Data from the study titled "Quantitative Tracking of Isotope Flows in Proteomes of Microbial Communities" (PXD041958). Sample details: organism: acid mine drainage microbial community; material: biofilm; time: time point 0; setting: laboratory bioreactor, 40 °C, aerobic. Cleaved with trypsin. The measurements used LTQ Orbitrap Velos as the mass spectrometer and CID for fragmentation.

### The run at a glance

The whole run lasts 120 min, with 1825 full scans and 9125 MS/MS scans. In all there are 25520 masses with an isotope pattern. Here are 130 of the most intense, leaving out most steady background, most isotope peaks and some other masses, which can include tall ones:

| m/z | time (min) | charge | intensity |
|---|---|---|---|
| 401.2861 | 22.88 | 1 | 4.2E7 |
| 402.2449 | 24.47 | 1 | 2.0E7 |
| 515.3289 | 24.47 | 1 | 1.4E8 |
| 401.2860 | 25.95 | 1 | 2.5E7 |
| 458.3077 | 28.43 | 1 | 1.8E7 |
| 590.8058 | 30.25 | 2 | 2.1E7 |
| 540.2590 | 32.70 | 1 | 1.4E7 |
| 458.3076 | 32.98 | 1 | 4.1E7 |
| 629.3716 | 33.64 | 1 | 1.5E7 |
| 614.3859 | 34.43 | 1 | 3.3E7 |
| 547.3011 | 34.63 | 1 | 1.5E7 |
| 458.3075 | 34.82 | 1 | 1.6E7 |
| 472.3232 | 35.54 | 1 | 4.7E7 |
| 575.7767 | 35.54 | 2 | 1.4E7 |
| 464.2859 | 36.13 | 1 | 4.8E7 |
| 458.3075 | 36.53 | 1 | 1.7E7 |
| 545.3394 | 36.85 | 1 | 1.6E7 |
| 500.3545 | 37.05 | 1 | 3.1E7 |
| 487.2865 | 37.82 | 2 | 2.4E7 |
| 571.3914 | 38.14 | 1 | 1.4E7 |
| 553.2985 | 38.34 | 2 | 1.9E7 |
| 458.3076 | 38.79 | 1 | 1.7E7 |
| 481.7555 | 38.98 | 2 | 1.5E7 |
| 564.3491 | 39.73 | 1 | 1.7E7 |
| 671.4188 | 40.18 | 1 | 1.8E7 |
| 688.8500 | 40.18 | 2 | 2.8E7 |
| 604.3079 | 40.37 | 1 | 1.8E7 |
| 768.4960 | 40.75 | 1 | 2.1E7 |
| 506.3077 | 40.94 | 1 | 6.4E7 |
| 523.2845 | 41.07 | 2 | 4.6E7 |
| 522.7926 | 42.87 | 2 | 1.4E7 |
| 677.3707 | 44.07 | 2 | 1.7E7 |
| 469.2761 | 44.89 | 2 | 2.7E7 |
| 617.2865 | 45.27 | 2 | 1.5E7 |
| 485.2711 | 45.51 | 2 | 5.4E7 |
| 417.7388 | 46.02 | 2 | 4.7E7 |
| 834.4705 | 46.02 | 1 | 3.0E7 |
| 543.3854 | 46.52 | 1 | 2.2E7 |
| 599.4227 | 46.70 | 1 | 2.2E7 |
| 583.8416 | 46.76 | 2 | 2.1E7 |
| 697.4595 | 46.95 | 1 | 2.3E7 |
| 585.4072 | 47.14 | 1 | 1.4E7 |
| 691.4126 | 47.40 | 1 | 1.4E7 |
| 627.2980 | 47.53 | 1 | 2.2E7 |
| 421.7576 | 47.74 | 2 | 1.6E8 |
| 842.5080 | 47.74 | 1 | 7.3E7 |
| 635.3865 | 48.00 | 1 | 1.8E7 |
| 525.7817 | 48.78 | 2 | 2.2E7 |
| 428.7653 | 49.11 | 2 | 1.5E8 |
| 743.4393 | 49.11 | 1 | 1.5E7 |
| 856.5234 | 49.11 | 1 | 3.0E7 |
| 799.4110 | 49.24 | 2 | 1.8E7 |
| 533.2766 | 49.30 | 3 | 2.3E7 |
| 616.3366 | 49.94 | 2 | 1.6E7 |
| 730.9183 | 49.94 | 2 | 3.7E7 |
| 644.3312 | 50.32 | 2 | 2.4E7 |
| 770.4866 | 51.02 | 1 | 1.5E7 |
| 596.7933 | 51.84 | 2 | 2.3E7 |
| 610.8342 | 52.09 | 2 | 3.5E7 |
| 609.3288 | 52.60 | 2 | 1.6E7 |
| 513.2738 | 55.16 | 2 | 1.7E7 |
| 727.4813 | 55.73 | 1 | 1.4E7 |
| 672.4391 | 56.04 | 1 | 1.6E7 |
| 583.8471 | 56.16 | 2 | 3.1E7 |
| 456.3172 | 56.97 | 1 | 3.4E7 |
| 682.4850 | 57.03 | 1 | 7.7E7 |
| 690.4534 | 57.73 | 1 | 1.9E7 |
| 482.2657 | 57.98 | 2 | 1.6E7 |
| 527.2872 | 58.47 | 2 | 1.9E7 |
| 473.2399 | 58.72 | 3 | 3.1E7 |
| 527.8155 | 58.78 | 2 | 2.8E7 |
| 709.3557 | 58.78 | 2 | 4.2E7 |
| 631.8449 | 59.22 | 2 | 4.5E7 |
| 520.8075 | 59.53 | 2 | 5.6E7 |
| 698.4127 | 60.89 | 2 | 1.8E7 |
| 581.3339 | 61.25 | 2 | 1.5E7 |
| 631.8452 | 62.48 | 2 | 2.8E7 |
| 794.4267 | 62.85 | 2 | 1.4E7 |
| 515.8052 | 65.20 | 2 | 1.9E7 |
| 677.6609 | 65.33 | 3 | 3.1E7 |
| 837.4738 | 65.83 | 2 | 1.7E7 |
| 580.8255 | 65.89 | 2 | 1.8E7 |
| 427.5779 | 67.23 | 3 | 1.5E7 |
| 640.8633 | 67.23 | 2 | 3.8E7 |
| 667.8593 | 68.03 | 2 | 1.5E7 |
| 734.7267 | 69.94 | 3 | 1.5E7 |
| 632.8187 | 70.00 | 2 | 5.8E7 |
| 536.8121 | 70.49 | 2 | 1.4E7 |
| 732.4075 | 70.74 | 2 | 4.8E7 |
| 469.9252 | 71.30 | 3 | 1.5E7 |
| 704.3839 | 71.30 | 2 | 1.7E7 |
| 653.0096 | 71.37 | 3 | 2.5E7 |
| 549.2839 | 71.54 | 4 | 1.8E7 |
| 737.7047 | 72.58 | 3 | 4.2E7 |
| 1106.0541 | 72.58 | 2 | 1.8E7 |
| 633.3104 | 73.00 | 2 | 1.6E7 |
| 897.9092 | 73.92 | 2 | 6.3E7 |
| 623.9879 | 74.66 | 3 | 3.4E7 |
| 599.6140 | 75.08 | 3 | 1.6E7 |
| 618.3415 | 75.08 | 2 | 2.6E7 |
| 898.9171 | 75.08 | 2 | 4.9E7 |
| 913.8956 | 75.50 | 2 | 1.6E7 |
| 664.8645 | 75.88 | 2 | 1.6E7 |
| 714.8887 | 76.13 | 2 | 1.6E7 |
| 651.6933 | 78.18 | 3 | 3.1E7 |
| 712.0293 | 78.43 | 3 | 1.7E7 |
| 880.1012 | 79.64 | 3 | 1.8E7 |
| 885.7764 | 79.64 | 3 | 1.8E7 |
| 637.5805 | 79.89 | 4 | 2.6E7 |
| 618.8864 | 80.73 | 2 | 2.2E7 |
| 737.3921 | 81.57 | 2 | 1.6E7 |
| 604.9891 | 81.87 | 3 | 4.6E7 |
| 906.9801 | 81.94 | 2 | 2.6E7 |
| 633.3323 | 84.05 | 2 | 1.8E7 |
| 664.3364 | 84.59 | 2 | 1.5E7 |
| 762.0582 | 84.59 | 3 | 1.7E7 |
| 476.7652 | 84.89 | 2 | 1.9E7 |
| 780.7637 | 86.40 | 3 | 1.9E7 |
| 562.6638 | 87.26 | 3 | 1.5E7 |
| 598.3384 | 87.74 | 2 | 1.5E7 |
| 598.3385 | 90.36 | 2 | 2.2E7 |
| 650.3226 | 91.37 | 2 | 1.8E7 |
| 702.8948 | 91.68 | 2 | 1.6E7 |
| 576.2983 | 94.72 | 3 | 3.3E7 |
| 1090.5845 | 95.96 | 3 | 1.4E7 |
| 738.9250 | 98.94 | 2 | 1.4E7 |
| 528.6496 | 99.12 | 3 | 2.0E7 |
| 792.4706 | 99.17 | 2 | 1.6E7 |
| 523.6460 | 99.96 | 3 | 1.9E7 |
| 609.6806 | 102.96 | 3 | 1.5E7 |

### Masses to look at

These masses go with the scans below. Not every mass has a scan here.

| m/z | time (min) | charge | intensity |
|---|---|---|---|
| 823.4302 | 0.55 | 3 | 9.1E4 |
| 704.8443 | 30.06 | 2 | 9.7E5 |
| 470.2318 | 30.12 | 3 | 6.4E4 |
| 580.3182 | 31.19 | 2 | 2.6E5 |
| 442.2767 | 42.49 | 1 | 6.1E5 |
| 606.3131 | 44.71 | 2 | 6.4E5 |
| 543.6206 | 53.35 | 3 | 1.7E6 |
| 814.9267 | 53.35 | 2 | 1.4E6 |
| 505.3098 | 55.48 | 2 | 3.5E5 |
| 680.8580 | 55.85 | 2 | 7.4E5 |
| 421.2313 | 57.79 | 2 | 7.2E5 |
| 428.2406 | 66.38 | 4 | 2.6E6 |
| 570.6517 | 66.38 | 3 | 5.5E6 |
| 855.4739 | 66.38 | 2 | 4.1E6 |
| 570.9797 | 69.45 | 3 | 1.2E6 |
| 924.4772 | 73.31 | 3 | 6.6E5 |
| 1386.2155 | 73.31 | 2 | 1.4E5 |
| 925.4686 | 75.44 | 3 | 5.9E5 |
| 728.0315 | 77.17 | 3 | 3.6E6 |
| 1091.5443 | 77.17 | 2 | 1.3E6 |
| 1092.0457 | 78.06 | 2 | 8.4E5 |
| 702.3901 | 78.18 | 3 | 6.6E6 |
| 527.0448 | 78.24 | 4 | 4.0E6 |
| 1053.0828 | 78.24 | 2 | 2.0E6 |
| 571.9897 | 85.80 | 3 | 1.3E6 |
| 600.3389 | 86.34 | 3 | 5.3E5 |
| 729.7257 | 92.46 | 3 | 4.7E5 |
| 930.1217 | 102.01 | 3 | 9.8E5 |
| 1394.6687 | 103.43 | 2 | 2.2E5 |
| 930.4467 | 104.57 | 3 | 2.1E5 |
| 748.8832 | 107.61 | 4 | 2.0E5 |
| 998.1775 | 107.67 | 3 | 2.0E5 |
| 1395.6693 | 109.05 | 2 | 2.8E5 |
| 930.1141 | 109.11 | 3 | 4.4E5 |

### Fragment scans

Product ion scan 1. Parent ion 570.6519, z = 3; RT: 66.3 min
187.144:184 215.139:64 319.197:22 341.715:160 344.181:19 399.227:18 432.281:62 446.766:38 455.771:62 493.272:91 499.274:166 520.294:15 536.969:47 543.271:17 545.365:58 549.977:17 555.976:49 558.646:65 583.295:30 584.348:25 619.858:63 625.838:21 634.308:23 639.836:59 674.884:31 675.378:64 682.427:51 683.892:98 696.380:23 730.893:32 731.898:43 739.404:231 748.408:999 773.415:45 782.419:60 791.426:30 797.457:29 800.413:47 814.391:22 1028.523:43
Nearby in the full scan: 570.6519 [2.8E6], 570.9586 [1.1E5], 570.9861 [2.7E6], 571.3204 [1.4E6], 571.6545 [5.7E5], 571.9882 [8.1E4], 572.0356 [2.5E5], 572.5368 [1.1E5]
Putative peptide: TIEQAKELDHLLATK
Assignment confidence: 0.99
Alternative assignments: nothing close
Marked peaks: 187.144 -> a2, 215.139 -> b2, 319.197 -> y3, 341.715 -> y6++, 344.181 -> b3, 399.227 -> y7++, 432.281 -> y4, 446.766 -> y8-H2O++, 455.771 -> y8++, 499.274 -> y13+++, 520.294 -> y9++, 536.969 -> y14+++, 545.365 -> y5, 583.295 -> b10++, 619.858 -> y11++, 639.836 -> b11++, 674.884 -> y12-H2O++, 675.378 -> y12-NH3++, 682.427 -> y6, 683.892 -> y12++, 696.380 -> b12++, 731.898 -> b13++, 739.404 -> y13-H2O++, 748.408 -> y13++, 773.415 -> b14-H2O++, 782.419 -> b14++, 797.457 -> y7, 800.413 -> b7, 1028.523 -> b9

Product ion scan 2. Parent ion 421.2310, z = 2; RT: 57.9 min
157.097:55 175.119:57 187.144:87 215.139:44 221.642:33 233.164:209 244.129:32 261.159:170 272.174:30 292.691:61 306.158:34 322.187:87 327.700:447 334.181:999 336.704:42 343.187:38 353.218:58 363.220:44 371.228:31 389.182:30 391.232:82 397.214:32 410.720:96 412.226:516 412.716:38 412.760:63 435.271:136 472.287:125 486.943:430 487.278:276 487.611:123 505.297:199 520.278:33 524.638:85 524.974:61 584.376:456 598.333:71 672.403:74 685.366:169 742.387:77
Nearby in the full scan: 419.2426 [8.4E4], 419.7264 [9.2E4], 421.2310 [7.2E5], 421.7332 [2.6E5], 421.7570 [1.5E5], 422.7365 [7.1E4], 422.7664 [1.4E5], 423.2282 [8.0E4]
Putative peptide: VGSYIFR
Assignment confidence: 0.99
Alternative assignments: nothing close
Marked peaks: 157.097 -> b2, 175.119 -> y1, 233.164 -> internal IF-CO, 244.129 -> b3, 261.159 -> internal IF, 322.187 -> y2, 334.181 -> y5-H2O++, 343.187 -> y5++, 389.182 -> b4-H2O, 412.226 -> parent-H2O++, 412.716 -> parent-NH3++, 435.271 -> y3, 520.278 -> b5, 598.333 -> y4, 685.366 -> y5, 742.387 -> y6

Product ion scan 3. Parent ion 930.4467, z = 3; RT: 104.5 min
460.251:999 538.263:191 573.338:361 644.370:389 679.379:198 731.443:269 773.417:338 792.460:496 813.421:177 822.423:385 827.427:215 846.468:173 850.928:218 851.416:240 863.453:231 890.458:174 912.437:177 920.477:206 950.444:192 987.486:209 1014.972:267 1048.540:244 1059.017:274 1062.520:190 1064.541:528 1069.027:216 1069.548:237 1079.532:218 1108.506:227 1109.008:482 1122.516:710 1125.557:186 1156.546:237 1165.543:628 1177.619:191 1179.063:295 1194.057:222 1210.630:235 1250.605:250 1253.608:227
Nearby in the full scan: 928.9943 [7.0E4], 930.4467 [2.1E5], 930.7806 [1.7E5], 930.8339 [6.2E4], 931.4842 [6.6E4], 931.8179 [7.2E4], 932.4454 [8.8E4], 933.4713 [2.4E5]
Putative peptide: IDQTLTQ[Deamidated]DATGTMSYLQFEALGLDR via the M+1 peak
Assignment confidence: 0.50
Alternative assignments: IDQ[Deamidated]TLTQDATGTMSYLQFEALGLDR via the M+1 peak [0.35]
Marked peaks, assuming the first: 460.251 -> y4, 573.338 -> y5, 644.370 -> y6, 773.417 -> y7, 822.423 -> y14++, 850.928 -> y15++, 920.477 -> y8, 1048.540 -> y9, 1059.017 -> y19++

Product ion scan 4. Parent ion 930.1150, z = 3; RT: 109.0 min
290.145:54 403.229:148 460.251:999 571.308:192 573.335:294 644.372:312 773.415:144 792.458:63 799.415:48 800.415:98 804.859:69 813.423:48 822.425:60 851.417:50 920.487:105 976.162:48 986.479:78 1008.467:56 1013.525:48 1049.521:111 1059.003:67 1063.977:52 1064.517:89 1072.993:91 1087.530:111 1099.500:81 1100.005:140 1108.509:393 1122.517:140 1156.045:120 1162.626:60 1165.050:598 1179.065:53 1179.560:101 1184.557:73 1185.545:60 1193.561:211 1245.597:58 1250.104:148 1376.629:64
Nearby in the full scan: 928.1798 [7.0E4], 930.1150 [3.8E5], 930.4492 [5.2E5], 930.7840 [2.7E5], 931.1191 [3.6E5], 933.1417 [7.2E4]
Putative peptide: IDQTLTQDATGTMSYLQ[Deamidated]FEALGLDR
Assignment confidence: 0.99
Alternative assignments: nothing close
Marked peaks: 290.145 -> y2, 403.229 -> y3, 460.251 -> y4, 571.308 -> b5, 573.335 -> y5, 644.372 -> y6, 773.415 -> y7, 800.415 -> b7, 851.417 -> y15++, 920.487 -> y8, 986.479 -> b9, 1049.521 -> y9, 1059.003 -> y19++, 1087.530 -> b10, 1245.597 -> b12, 1376.629 -> b13

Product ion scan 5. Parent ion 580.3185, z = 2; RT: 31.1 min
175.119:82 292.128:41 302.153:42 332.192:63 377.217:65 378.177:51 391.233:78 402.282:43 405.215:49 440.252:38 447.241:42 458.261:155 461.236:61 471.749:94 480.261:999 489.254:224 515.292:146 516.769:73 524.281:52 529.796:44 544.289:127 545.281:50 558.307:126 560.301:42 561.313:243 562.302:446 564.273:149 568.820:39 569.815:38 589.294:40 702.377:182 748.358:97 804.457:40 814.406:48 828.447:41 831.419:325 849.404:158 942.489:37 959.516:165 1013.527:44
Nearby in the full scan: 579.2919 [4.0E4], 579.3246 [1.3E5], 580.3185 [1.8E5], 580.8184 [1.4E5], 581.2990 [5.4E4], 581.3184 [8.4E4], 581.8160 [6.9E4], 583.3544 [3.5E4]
Putative peptide: TVKELQENAK
Assignment confidence: 0.99
Alternative assignments: nothing close
Marked peaks: 332.192 -> y3, 440.252 -> b4-H2O, 458.261 -> b4, 461.236 -> y4, 471.749 -> b8++, 480.261 -> y8++, 529.796 -> y9++, 589.294 -> y5, 702.377 -> y6, 828.447 -> b7, 831.419 -> y7, 942.489 -> b8, 959.516 -> y8, 1013.527 -> b9

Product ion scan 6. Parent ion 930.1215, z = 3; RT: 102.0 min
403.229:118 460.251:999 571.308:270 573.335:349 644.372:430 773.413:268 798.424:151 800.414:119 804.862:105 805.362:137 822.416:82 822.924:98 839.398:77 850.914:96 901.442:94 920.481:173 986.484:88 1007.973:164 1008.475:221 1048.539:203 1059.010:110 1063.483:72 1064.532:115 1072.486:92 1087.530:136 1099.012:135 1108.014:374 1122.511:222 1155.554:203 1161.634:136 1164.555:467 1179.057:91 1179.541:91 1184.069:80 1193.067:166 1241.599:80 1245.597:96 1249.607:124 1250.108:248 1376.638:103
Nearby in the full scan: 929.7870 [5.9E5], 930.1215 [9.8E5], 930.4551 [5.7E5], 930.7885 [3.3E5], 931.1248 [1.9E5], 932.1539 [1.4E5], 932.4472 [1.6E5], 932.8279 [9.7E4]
Putative peptide: IDQTLTQDATGTMSYLQFEALGLDR via the M+1 peak
Assignment confidence: 0.99
Alternative assignments: nothing close
Marked peaks: 403.229 -> y3, 460.251 -> y4, 571.308 -> b5, 573.335 -> y5, 644.372 -> y6, 773.413 -> y7, 800.414 -> b7, 822.416 -> y14++, 822.924 -> y14++ 13C, 850.914 -> y15++, 901.442 -> y16++, 920.481 -> y8, 986.484 -> b9, 1048.539 -> y9, 1087.530 -> b10, 1161.634 -> y10, 1245.597 -> b12, 1376.638 -> b13

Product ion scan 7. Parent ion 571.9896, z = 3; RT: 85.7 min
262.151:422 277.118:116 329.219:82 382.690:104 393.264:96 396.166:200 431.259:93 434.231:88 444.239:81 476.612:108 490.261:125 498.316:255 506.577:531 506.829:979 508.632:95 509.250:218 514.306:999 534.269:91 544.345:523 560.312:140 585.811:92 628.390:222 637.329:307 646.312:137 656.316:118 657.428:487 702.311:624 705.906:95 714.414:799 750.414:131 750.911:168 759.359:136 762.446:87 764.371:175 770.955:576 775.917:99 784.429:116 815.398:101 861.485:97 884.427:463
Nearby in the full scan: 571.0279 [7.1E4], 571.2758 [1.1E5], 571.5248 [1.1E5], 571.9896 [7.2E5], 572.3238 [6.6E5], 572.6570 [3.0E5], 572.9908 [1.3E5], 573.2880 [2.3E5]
Putative peptide: [Acetyl]-MLGDKDINKIINAVK
Assignment confidence: 0.99
Alternative assignments: nothing close
Marked peaks: 329.219 -> y6++, 393.264 -> y7++, 431.259 -> y4, 476.612 -> y13+++, 498.316 -> y9-NH3++, 506.829 -> y9++, 514.306 -> y14+++, 544.345 -> y5, 585.811 -> b10++, 628.390 -> y11++, 657.428 -> y6, 702.311 -> b6, 705.906 -> y13-NH3++, 714.414 -> y13++, 762.446 -> y14-NH3++, 770.955 -> y14++, 775.917 -> b14-NH3++, 784.429 -> b14++, 815.398 -> b7

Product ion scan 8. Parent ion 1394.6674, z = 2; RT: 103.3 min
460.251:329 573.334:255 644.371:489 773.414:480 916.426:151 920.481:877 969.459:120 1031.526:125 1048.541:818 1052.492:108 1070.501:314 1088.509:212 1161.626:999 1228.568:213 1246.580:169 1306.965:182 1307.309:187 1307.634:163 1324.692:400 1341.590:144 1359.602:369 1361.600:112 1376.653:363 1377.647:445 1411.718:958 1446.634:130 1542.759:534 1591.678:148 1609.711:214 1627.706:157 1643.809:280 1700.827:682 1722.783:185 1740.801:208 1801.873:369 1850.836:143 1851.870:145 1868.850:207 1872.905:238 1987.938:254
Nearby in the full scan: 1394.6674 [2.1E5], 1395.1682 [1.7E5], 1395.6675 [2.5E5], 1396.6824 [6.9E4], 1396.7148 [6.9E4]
Putative peptide: IDQ[Deamidated]TLTQDATGTMSYLQFEALGLDR
Assignment confidence: 0.50
Alternative assignments: IDQTLTQ[Deamidated]DATGTMSYLQFEALGLDR [0.45]
Positional isomers that this scan does not fully resolve.
Marked peaks, assuming the first: 460.251 -> y4, 573.334 -> y5, 644.371 -> y6, 773.414 -> y7, 916.426 -> b8, 920.481 -> y8, 969.459 -> b9-H2O, 1048.541 -> y9, 1070.501 -> b10-H2O, 1088.509 -> b10, 1161.626 -> y10, 1228.568 -> b12-H2O, 1246.580 -> b12, 1324.692 -> y11, 1359.602 -> b13-H2O, 1411.718 -> y12, 1446.634 -> b14-H2O, 1542.759 -> y13, 1609.711 -> b15-H2O, 1627.706 -> b15, 1643.809 -> y14, 1700.827 -> y15, 1722.783 -> b16-H2O, 1740.801 -> b16, 1801.873 -> y16, 1850.836 -> b17-H2O, 1868.850 -> b17, 1872.905 -> y17, 1987.938 -> y18

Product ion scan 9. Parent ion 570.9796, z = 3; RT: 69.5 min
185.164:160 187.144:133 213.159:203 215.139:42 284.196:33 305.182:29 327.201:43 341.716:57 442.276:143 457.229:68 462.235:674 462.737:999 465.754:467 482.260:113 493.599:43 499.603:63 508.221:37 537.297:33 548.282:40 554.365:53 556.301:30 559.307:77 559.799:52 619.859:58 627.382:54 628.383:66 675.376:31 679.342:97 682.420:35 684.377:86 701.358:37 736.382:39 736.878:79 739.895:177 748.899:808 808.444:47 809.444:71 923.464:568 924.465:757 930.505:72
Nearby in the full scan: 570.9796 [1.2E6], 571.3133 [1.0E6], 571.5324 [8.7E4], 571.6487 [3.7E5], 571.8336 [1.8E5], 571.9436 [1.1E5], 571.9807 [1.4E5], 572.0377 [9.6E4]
Putative peptide: TIEQ[Deamidated]AKELDHLLATK
Assignment confidence: 0.50
Alternative assignments: nothing close
Marked peaks: 187.144 -> a2, 215.139 -> b2, 341.716 -> y6++, 499.603 -> y13+++, 537.297 -> y14+++, 619.859 -> y11++, 675.376 -> y12-H2O++, 682.420 -> y6, 684.377 -> y12++, 739.895 -> y13-H2O++, 748.899 -> y13++

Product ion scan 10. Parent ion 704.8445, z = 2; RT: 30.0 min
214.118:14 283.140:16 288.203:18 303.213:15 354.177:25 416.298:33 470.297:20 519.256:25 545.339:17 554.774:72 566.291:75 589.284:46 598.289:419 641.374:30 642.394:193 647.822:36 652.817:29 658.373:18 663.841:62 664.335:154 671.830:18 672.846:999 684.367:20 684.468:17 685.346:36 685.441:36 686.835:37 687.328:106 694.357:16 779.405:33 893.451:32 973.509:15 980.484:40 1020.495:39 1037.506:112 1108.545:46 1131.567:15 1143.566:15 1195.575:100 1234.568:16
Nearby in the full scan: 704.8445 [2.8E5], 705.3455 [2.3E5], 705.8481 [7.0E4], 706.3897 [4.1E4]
Putative peptide: NVSAGSNSM[Oxidation]ELKR
Assignment confidence: 0.99
Alternative assignments: nothing close
Marked peaks: 214.118 -> b2, 283.140 -> b3-H2O, 303.213 -> y2, 354.177 -> b4-H2O, 416.298 -> y3, 519.256 -> y9++, 545.339 -> y4, 554.774 -> y10++, 566.291 -> y11-CH4SO++, 589.284 -> y11-H2O++, 598.289 -> y11++, 647.822 -> y12++, 672.846 -> parent-CH4SO++, 779.405 -> y6, 893.451 -> y7, 973.509 -> y9-CH4SO, 980.484 -> y8, 1037.506 -> y9, 1108.545 -> y10, 1131.567 -> y11-CH4SO, 1195.575 -> y11, 1234.568 -> b12

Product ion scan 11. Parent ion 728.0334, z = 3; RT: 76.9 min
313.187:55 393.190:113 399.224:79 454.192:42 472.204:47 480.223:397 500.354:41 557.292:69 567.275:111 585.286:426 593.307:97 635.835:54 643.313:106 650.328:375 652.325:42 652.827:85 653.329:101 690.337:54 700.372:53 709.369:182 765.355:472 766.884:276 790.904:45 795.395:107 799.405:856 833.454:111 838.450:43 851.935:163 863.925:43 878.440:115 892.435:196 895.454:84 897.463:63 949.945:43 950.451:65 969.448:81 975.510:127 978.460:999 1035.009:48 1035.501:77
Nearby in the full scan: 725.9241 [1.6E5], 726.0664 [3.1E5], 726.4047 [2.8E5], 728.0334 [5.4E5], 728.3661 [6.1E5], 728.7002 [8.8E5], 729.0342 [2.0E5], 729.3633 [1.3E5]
Putative peptide: ILGN[Deamidated]GEPSKPYFIDGISMSR
Assignment confidence: 0.98
Alternative assignments: nothing close
Marked peaks: 313.187 -> internal PSK, 393.190 -> y3, 399.224 -> b4, 480.223 -> y4, 557.292 -> a6, 567.275 -> b6-H2O, 585.286 -> b6, 593.307 -> y5, 643.313 -> y11++, 650.328 -> y6, 652.827 -> b12++, 653.329 -> b12++ 13C, 690.337 -> y19+++, 700.372 -> b13-H2O++, 709.369 -> b13++, 765.355 -> y7, 766.884 -> b14++, 795.395 -> b15++, 799.405 -> y14++, 851.935 -> b16++, 863.925 -> y15++, 878.440 -> y8, 892.435 -> y16++, 895.454 -> b17++, 897.463 -> b9, 949.945 -> y17++, 950.451 -> y17++ 13C, 969.448 -> y18-H2O++, 978.460 -> y18++, 1035.009 -> y19++

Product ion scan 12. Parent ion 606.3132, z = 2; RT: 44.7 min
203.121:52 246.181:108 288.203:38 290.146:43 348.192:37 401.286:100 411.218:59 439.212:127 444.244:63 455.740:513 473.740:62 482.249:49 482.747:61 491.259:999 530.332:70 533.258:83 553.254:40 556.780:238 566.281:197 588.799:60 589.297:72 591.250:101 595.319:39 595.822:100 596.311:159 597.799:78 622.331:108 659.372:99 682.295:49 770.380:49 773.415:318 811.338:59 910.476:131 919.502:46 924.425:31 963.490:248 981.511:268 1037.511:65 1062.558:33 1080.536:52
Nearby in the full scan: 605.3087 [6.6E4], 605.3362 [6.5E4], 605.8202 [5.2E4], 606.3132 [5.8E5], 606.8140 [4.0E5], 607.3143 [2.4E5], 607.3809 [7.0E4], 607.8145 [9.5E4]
Putative peptide: VMAHNQ[Deamidated]Q[Deamidated]LLR
Assignment confidence: 0.99
Alternative assignments: nothing close
Marked peaks: 203.121 -> a2, 288.203 -> y2, 401.286 -> y3, 411.218 -> a4, 439.212 -> b4, 455.740 -> y7++, 482.747 -> y8-NH3++, 491.259 -> y8++, 530.332 -> y4, 553.254 -> b5, 556.780 -> y9++, 597.799 -> parent-NH3++, 659.372 -> y5, 682.295 -> b6, 773.415 -> y6, 811.338 -> b7, 910.476 -> y7, 924.425 -> b8, 981.511 -> y8, 1037.511 -> b9

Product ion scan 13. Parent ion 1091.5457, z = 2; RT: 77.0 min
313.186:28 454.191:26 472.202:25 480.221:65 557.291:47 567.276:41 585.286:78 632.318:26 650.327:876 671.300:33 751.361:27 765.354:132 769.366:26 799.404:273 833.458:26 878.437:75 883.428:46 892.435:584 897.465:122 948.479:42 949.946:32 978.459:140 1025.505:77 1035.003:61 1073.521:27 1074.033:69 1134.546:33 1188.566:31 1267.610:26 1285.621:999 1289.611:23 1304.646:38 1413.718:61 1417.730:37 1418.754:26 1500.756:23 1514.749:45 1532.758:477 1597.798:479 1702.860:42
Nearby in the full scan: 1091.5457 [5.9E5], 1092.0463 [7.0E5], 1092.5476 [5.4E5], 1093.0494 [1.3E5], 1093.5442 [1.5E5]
The same neutral mass as scan 11, in a different charge state and at about the same time. Recurring here: scan 11's y6, y7, y8, y14++, y16++, y17++, y18++ and y19++.
Putative peptide: ILGN[Deamidated]GEPSKPYFIDGISMSR
Assignment confidence: 0.99
Alternative assignments: nothing close
Marked peaks: 313.186 -> internal PSK, 480.221 -> y4, 557.291 -> a6, 567.276 -> b6-H2O, 585.286 -> b6, 632.318 -> y6-H2O, 650.327 -> y6, 751.361 -> b8-H2O, 765.354 -> y7, 769.366 -> b8, 799.404 -> y14++, 878.437 -> y8, 883.428 -> y16-H2O++, 892.435 -> y16++, 897.465 -> b9, 949.946 -> y17++, 978.459 -> y18++, 1025.505 -> y9, 1035.003 -> y19++, 1188.566 -> y10, 1267.610 -> y11-H2O, 1285.621 -> y11, 1304.646 -> b12, 1413.718 -> y12, 1417.730 -> b13, 1500.756 -> y13, 1514.749 -> b14-H2O, 1532.758 -> b14, 1597.798 -> y14, 1702.860 -> b16

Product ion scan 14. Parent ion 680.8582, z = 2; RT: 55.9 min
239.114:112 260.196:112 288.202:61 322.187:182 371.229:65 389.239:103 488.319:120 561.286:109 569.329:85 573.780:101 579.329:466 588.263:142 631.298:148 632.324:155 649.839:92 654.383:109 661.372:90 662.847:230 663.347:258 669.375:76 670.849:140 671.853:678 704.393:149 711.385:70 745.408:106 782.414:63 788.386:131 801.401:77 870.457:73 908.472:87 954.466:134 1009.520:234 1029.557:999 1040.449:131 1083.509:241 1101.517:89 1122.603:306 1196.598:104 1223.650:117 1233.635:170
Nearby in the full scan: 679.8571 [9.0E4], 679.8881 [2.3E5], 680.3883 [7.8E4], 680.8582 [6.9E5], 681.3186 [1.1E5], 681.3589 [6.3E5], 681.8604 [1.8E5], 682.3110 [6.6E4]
Putative peptide: HTITYLAGDEIK
Assignment confidence: 0.99
Alternative assignments: nothing close
Marked peaks: 239.114 -> b2, 260.196 -> y2, 371.229 -> y3-H2O, 389.239 -> y3, 561.286 -> y5, 632.324 -> y6, 671.853 -> parent-H2O++, 711.385 -> b6-H2O, 745.408 -> y7, 782.414 -> b7-H2O, 908.472 -> y8, 954.466 -> b9-H2O, 1009.520 -> y9, 1083.509 -> b10-H2O, 1101.517 -> b10, 1122.603 -> y10, 1196.598 -> b11-H2O, 1223.650 -> y11

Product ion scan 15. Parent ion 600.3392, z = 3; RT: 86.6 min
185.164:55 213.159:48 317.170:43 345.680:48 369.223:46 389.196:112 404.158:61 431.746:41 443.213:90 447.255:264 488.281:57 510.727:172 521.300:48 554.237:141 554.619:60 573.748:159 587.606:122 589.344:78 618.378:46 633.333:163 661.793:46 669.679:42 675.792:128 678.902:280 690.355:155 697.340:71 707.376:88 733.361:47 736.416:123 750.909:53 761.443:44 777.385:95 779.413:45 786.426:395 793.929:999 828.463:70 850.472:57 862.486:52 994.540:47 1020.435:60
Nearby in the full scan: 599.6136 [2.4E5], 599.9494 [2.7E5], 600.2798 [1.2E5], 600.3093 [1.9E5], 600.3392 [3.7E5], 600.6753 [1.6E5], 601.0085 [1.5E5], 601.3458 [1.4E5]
Putative peptide: VLDN[Deamidated]PDTVLVHILPPR
Assignment confidence: 0.80
Alternative assignments: nothing close
Marked peaks: 185.164 -> a2, 213.159 -> b2, 369.223 -> y3, 443.213 -> b4, 678.902 -> y12++, 736.416 -> y13++, 793.929 -> y14++, 850.472 -> y15++

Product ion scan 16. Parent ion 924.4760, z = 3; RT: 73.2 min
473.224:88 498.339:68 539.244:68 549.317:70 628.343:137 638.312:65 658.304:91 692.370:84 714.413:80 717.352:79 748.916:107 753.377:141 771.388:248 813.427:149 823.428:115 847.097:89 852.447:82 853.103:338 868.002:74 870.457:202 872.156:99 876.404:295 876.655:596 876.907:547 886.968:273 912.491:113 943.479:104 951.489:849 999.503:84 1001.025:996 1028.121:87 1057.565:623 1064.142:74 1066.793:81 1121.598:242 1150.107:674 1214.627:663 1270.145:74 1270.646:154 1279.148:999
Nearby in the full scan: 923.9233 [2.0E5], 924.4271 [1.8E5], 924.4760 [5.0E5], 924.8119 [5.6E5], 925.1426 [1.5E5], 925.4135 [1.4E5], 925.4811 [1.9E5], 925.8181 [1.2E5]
Putative peptide: TLEEGQLVEFEIQSGAKGPQAANVQK
Assignment confidence: 0.99
Alternative assignments: nothing close
Marked peaks: 473.224 -> b4, 628.343 -> y13++, 658.304 -> b6, 692.370 -> y14++, 748.916 -> y15++, 753.377 -> b7-H2O, 771.388 -> b7, 813.427 -> y16++, 852.447 -> b8-H2O, 853.103 -> y24+++, 870.457 -> b8, 886.968 -> y17++, 912.491 -> y9, 951.489 -> y18++, 999.503 -> b9, 1001.025 -> y19++, 1057.565 -> y20++, 1121.598 -> y21++, 1150.107 -> y22++, 1214.627 -> y23++, 1270.145 -> y24-H2O++, 1270.646 -> y24-NH3++, 1279.148 -> y24++

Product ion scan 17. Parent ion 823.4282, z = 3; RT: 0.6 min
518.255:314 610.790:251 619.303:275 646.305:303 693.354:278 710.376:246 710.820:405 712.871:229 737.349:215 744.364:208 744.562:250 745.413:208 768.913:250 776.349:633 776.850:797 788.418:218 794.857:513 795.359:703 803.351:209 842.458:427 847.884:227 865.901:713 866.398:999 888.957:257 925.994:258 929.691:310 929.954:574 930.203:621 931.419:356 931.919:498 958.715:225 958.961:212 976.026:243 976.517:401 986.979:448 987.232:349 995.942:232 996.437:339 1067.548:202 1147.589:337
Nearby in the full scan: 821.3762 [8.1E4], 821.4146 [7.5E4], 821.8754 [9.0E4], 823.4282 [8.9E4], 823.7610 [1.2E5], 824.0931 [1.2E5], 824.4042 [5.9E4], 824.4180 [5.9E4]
Putative peptide: ALVLNLEENEVGAALLEATEDVR
Assignment confidence: 0.55
Alternative assignments: nothing close
Marked peaks: 518.255 -> y4, 619.303 -> y5

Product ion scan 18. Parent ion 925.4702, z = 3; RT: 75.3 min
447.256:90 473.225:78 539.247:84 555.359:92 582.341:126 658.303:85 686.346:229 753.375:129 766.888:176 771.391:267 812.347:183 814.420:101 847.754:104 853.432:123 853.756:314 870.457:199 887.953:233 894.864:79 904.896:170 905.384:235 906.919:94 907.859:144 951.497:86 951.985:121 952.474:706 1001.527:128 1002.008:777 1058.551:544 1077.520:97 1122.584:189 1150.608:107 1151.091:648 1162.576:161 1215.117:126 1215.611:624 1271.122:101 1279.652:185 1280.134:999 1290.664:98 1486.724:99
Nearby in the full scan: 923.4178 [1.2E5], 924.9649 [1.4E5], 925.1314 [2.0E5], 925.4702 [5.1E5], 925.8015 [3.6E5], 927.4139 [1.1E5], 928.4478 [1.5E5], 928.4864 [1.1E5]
Putative peptide: TLEEGQLVEFEIQSGAKGPQAAN[Deamidated]VQK via the M+2 peak
Assignment confidence: 0.35
Alternative assignments: TLEEGQLVEFEIQ[Deamidated]SGAKGPQAANVQK via the M+2 peak [0.10]; TLEEGQLVEFEIQSGAKGPQAANVQ[Deamidated]K via the M+2 peak [0.10]; TLEEGQLVEFEIQSGAKGPQ[Deamidated]AANVQK via the M+2 peak [0.10]
Marked peaks, assuming the first: 473.225 -> b4, 658.303 -> b6, 753.375 -> b7-H2O, 771.391 -> b7, 853.432 -> b8-NH3, 870.457 -> b8, 951.985 -> y18++, 1001.527 -> y19++, 1150.608 -> y22++, 1215.117 -> y23++, 1215.611 -> y23++ 13C, 1271.122 -> y24-NH3++, 1279.652 -> y24++

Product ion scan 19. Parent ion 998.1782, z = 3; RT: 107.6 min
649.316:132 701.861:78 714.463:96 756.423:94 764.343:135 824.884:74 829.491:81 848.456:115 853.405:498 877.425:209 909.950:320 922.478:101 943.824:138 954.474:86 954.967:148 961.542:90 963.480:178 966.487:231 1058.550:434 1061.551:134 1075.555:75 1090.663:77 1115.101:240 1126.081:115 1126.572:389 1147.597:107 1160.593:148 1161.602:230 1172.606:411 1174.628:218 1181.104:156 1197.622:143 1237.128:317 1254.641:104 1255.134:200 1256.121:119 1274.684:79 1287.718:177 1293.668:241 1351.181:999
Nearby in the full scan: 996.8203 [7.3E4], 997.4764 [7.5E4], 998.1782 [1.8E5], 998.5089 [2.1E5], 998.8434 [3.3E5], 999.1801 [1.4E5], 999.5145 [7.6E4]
Putative peptide: YKDLQ[Deamidated]DIIAILGMDELSEDDKQIVAR
Assignment confidence: 0.99
Alternative assignments: nothing close
Marked peaks: 649.316 -> b5, 701.861 -> y12++, 714.463 -> y6, 764.343 -> b6, 824.884 -> y14++, 829.491 -> y7, 853.405 -> y15++, 877.425 -> b7, 909.950 -> y16++, 943.824 -> y25+++, 966.487 -> y17++, 1058.550 -> y19++, 1061.551 -> b9, 1115.101 -> y20++, 1160.593 -> y10, 1172.606 -> y21++, 1174.628 -> b10, 1237.128 -> y22++, 1287.718 -> b11, 1293.668 -> y23++, 1351.181 -> y24++

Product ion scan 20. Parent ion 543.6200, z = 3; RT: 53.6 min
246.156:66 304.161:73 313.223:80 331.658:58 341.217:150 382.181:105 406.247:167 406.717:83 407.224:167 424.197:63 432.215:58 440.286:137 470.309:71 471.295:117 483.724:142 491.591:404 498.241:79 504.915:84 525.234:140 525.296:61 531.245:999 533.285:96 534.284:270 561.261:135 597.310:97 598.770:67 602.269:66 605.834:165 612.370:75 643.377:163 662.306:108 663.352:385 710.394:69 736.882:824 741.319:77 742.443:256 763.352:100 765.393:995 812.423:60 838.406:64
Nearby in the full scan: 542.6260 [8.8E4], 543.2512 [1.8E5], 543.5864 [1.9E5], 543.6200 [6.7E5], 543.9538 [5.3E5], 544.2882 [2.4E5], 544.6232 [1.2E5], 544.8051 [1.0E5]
Putative peptide: VGFDDNAVGRQPVVR
Assignment confidence: 0.90
Alternative assignments: nothing close
Marked peaks: 304.161 -> b3, 406.247 -> y7++, 470.309 -> y4, 491.591 -> y13+++, 605.834 -> y11++, 663.352 -> y12++, 736.882 -> y13++, 765.393 -> y14++

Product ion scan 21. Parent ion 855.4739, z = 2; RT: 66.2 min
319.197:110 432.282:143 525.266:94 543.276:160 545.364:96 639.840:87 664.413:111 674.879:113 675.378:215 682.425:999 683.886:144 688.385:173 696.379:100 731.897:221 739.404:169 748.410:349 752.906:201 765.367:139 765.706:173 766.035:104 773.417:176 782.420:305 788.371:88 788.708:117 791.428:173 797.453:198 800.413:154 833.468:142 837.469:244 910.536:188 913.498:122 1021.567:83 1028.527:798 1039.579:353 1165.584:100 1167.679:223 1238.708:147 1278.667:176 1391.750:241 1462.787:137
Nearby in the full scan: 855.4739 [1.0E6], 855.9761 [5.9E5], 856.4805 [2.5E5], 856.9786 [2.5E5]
The same neutral mass as scan 1, at another charge and at about the same time. Recurring here: that scan's b14++, y3, y4, y5, y6, y7, y12++ and y13++.
Putative peptide: TIEQAKELDHLLATK
Assignment confidence: 0.99
Alternative assignments: nothing close
Marked peaks: 319.197 -> y3, 432.282 -> y4, 525.266 -> b5-H2O, 543.276 -> b5, 545.364 -> y5, 639.840 -> b11++, 664.413 -> y6-H2O, 674.879 -> y12-H2O++, 675.378 -> y12-NH3++, 682.425 -> y6, 683.886 -> y12++, 696.379 -> b12++, 731.897 -> b13++, 739.404 -> y13-H2O++, 748.410 -> y13++, 773.417 -> b14-H2O++, 782.420 -> b14++, 797.453 -> y7, 800.413 -> b7, 910.536 -> y8, 913.498 -> b8, 1021.567 -> y9-H2O, 1028.527 -> b9, 1039.579 -> y9, 1165.584 -> b10, 1167.679 -> y10, 1238.708 -> y11, 1278.667 -> b11, 1391.750 -> b12, 1462.787 -> b13

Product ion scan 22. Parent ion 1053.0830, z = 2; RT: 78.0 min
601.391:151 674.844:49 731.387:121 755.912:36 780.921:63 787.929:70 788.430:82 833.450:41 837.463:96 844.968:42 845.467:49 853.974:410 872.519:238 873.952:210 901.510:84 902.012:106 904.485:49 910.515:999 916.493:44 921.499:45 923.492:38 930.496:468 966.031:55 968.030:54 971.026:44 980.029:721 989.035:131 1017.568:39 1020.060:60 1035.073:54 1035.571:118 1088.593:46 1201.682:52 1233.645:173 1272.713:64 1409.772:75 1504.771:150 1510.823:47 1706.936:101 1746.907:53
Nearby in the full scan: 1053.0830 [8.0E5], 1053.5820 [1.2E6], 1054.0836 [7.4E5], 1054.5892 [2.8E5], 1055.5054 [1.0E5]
Putative peptide: GIDIPVTHALTDRDLEIVK
Assignment confidence: 0.99
Alternative assignments: nothing close
Marked peaks: 601.391 -> y5, 755.912 -> y13++, 833.450 -> b8, 844.968 -> y15-H2O++, 845.467 -> y15-NH3++, 853.974 -> y15++, 872.519 -> y7, 873.952 -> b16++, 901.510 -> y16-H2O++, 902.012 -> y16-H2O++ 13C, 904.485 -> b9, 910.515 -> y16++, 930.496 -> b17++, 968.030 -> y17++, 971.026 -> b18-H2O++, 980.029 -> b18++, 1017.568 -> b10, 1088.593 -> y9, 1201.682 -> y10, 1233.645 -> b12, 1272.713 -> y11, 1409.772 -> y12, 1504.771 -> b14, 1510.823 -> y13, 1706.936 -> y15, 1746.907 -> b16

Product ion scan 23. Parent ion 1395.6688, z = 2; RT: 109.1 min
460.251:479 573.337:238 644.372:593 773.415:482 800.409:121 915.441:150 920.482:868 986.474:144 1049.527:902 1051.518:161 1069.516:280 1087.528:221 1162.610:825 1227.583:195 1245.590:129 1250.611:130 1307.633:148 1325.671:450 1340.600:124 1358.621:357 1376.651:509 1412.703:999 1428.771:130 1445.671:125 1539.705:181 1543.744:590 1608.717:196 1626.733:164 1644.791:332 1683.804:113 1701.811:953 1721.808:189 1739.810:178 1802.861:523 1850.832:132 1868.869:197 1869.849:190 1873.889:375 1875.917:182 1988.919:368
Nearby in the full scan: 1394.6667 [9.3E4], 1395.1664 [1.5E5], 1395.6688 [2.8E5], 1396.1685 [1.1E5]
Putative peptide: IDQTLTQDATGTMSYLQ[Deamidated]FEALGLDR via the M+2 peak
Assignment confidence: 0.90
Alternative assignments: nothing close
Marked peaks: 460.251 -> y4, 573.337 -> y5, 644.372 -> y6, 773.415 -> y7, 800.409 -> b7, 915.441 -> b8, 920.482 -> y8, 986.474 -> b9, 1049.527 -> y9, 1069.516 -> b10-H2O, 1087.528 -> b10, 1162.610 -> y10, 1227.583 -> b12-H2O, 1245.590 -> b12, 1325.671 -> y11, 1358.621 -> b13-H2O, 1412.703 -> y12, 1543.744 -> y13, 1608.717 -> b15-H2O, 1626.733 -> b15, 1644.791 -> y14, 1683.804 -> y15-H2O, 1701.811 -> y15, 1721.808 -> b16-H2O, 1739.810 -> b16, 1802.861 -> y16, 1850.832 -> b17-H2O, 1868.869 -> b17, 1873.889 -> y17, 1988.919 -> y18

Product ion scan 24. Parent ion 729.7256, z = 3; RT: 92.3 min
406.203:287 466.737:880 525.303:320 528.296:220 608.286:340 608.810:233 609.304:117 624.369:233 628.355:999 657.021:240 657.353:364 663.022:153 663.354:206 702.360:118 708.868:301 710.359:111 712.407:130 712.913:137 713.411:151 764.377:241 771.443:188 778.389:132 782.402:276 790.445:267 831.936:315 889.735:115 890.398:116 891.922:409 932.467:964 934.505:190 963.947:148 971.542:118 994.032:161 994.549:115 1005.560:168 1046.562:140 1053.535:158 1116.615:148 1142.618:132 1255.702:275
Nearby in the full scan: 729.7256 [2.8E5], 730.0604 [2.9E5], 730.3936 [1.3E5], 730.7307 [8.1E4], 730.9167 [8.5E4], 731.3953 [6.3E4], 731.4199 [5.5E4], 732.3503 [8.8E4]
Putative peptide: LSPGGIVFSLGNLPAGVGTSQ[Deamidated]SK
Assignment confidence: 0.80
Alternative assignments: nothing close
Marked peaks: 466.737 -> y10++, 525.303 -> b6, 608.286 -> y6, 608.810 -> y13++, 624.369 -> b7, 663.022 -> y21+++, 663.354 -> y21+++ 13C, 708.868 -> y15++, 764.377 -> y8, 771.443 -> b8, 782.402 -> y16++, 831.936 -> y17++, 932.467 -> y10, 994.032 -> y21++, 1142.618 -> b12, 1255.702 -> b13

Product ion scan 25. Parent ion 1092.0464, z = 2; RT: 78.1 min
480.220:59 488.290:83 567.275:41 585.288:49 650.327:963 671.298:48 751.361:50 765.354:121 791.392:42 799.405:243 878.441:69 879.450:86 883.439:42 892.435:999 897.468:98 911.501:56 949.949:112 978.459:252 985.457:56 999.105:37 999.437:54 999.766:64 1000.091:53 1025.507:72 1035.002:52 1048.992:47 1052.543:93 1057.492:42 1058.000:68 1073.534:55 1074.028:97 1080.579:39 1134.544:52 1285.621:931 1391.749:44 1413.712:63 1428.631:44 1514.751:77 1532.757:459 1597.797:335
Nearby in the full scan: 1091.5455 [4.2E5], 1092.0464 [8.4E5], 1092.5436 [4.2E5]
Putative peptide: ILGN[Deamidated]GEPSKPYFIDGISMSR via the M+1 peak
Assignment confidence: 0.90
Alternative assignments: nothing close
Marked peaks: 480.220 -> y4, 567.275 -> b6-H2O, 585.288 -> b6, 650.327 -> y6, 751.361 -> b8-H2O, 765.354 -> y7, 799.405 -> y14++, 878.441 -> y8, 879.450 -> b9-H2O, 892.435 -> y16++, 897.468 -> b9, 949.949 -> y17++, 978.459 -> y18++, 1025.507 -> y9, 1035.002 -> y19++, 1285.621 -> y11, 1413.712 -> y12, 1514.751 -> b14-H2O, 1532.757 -> b14, 1597.797 -> y14

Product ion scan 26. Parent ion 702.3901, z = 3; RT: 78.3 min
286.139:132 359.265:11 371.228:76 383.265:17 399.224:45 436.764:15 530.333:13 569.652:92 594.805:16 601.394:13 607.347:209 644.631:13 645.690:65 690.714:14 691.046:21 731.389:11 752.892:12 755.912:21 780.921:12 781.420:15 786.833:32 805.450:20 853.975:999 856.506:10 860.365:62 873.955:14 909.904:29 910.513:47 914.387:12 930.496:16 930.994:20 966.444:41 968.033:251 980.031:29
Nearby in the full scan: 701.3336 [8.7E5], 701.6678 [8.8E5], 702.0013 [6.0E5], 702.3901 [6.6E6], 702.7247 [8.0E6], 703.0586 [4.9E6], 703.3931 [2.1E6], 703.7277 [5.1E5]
The same neutral mass as scan 22, in a different charge state and at about the same time. The peaks in common include that scan's b16++, b17++, b18++, y5, y13++, y15++, y16++ and y17++.
Putative peptide: GIDIPVTHALTDRDLEIVK
Assignment confidence: 0.99
Alternative assignments: nothing close
Marked peaks: 286.139 -> b3, 359.265 -> y3, 371.228 -> a4, 399.224 -> b4, 436.764 -> y7++, 601.394 -> y5, 607.347 -> y16+++, 645.690 -> y17+++, 752.892 -> b14++, 755.912 -> y13++, 805.450 -> y14++, 853.975 -> y15++, 873.955 -> b16++, 910.513 -> y16++, 930.496 -> b17++, 930.994 -> b17++ 13C, 968.033 -> y17++, 980.031 -> b18++

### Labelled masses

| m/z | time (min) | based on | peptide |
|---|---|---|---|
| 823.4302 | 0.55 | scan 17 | ALVLNLEENEVGAALLEATEDVR (uncertain) |
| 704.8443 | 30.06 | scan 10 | NVSAGSNSM[Oxidation]ELKR |
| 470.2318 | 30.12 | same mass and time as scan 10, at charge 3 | NVSAGSNSM[Oxidation]ELKR |
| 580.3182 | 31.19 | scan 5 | TVKELQENAK |
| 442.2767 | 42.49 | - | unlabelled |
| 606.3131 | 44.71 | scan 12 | VMAHNQ[Deamidated]Q[Deamidated]LLR |
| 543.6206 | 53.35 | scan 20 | VGFDDNAVGRQPVVR |
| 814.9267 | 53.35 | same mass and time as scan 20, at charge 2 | VGFDDNAVGRQPVVR |
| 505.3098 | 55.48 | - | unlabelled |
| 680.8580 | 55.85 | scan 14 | HTITYLAGDEIK |
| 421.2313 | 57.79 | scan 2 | VGSYIFR |
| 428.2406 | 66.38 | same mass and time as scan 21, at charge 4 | TIEQAKELDHLLATK |
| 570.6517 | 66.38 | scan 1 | TIEQAKELDHLLATK |
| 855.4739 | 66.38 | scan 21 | TIEQAKELDHLLATK |
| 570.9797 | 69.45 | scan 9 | TIEQ[Deamidated]AKELDHLLATK (only a guess) |
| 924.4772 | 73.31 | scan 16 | TLEEGQLVEFEIQSGAKGPQAANVQK |
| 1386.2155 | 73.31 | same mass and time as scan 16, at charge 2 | TLEEGQLVEFEIQSGAKGPQAANVQK |
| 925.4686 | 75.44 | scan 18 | TLEEGQLVEFEIQSGAKGPQAAN[Deamidated]VQK via the M+2 peak (only a guess) |
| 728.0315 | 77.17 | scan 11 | ILGN[Deamidated]GEPSKPYFIDGISMSR |
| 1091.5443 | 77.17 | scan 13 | ILGN[Deamidated]GEPSKPYFIDGISMSR |
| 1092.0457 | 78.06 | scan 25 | ILGN[Deamidated]GEPSKPYFIDGISMSR via the M+1 peak |
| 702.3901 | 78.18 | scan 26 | GIDIPVTHALTDRDLEIVK |
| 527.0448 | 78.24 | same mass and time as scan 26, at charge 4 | GIDIPVTHALTDRDLEIVK |
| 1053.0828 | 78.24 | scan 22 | GIDIPVTHALTDRDLEIVK |
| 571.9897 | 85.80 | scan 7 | [Acetyl]-MLGDKDINKIINAVK |
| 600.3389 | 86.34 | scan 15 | VLDN[Deamidated]PDTVLVHILPPR (uncertain) |
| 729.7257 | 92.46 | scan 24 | LSPGGIVFSLGNLPAGVGTSQ[Deamidated]SK (uncertain) |
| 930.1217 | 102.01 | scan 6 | IDQTLTQDATGTMSYLQFEALGLDR via the M+1 peak |
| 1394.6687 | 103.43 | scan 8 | IDQ[Deamidated]TLTQDATGTMSYLQFEALGLDR (site uncertain) |
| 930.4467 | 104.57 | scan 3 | IDQTLTQ[Deamidated]DATGTMSYLQFEALGLDR via the M+1 peak (uncertain) |
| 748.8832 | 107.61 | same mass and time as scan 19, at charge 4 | YKDLQ[Deamidated]DIIAILGMDELSEDDKQIVAR |
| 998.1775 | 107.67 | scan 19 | YKDLQ[Deamidated]DIIAILGMDELSEDDKQIVAR |
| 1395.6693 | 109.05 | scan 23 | IDQTLTQDATGTMSYLQ[Deamidated]FEALGLDR via the M+2 peak |
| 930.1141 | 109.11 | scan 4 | IDQTLTQDATGTMSYLQ[Deamidated]FEALGLDR |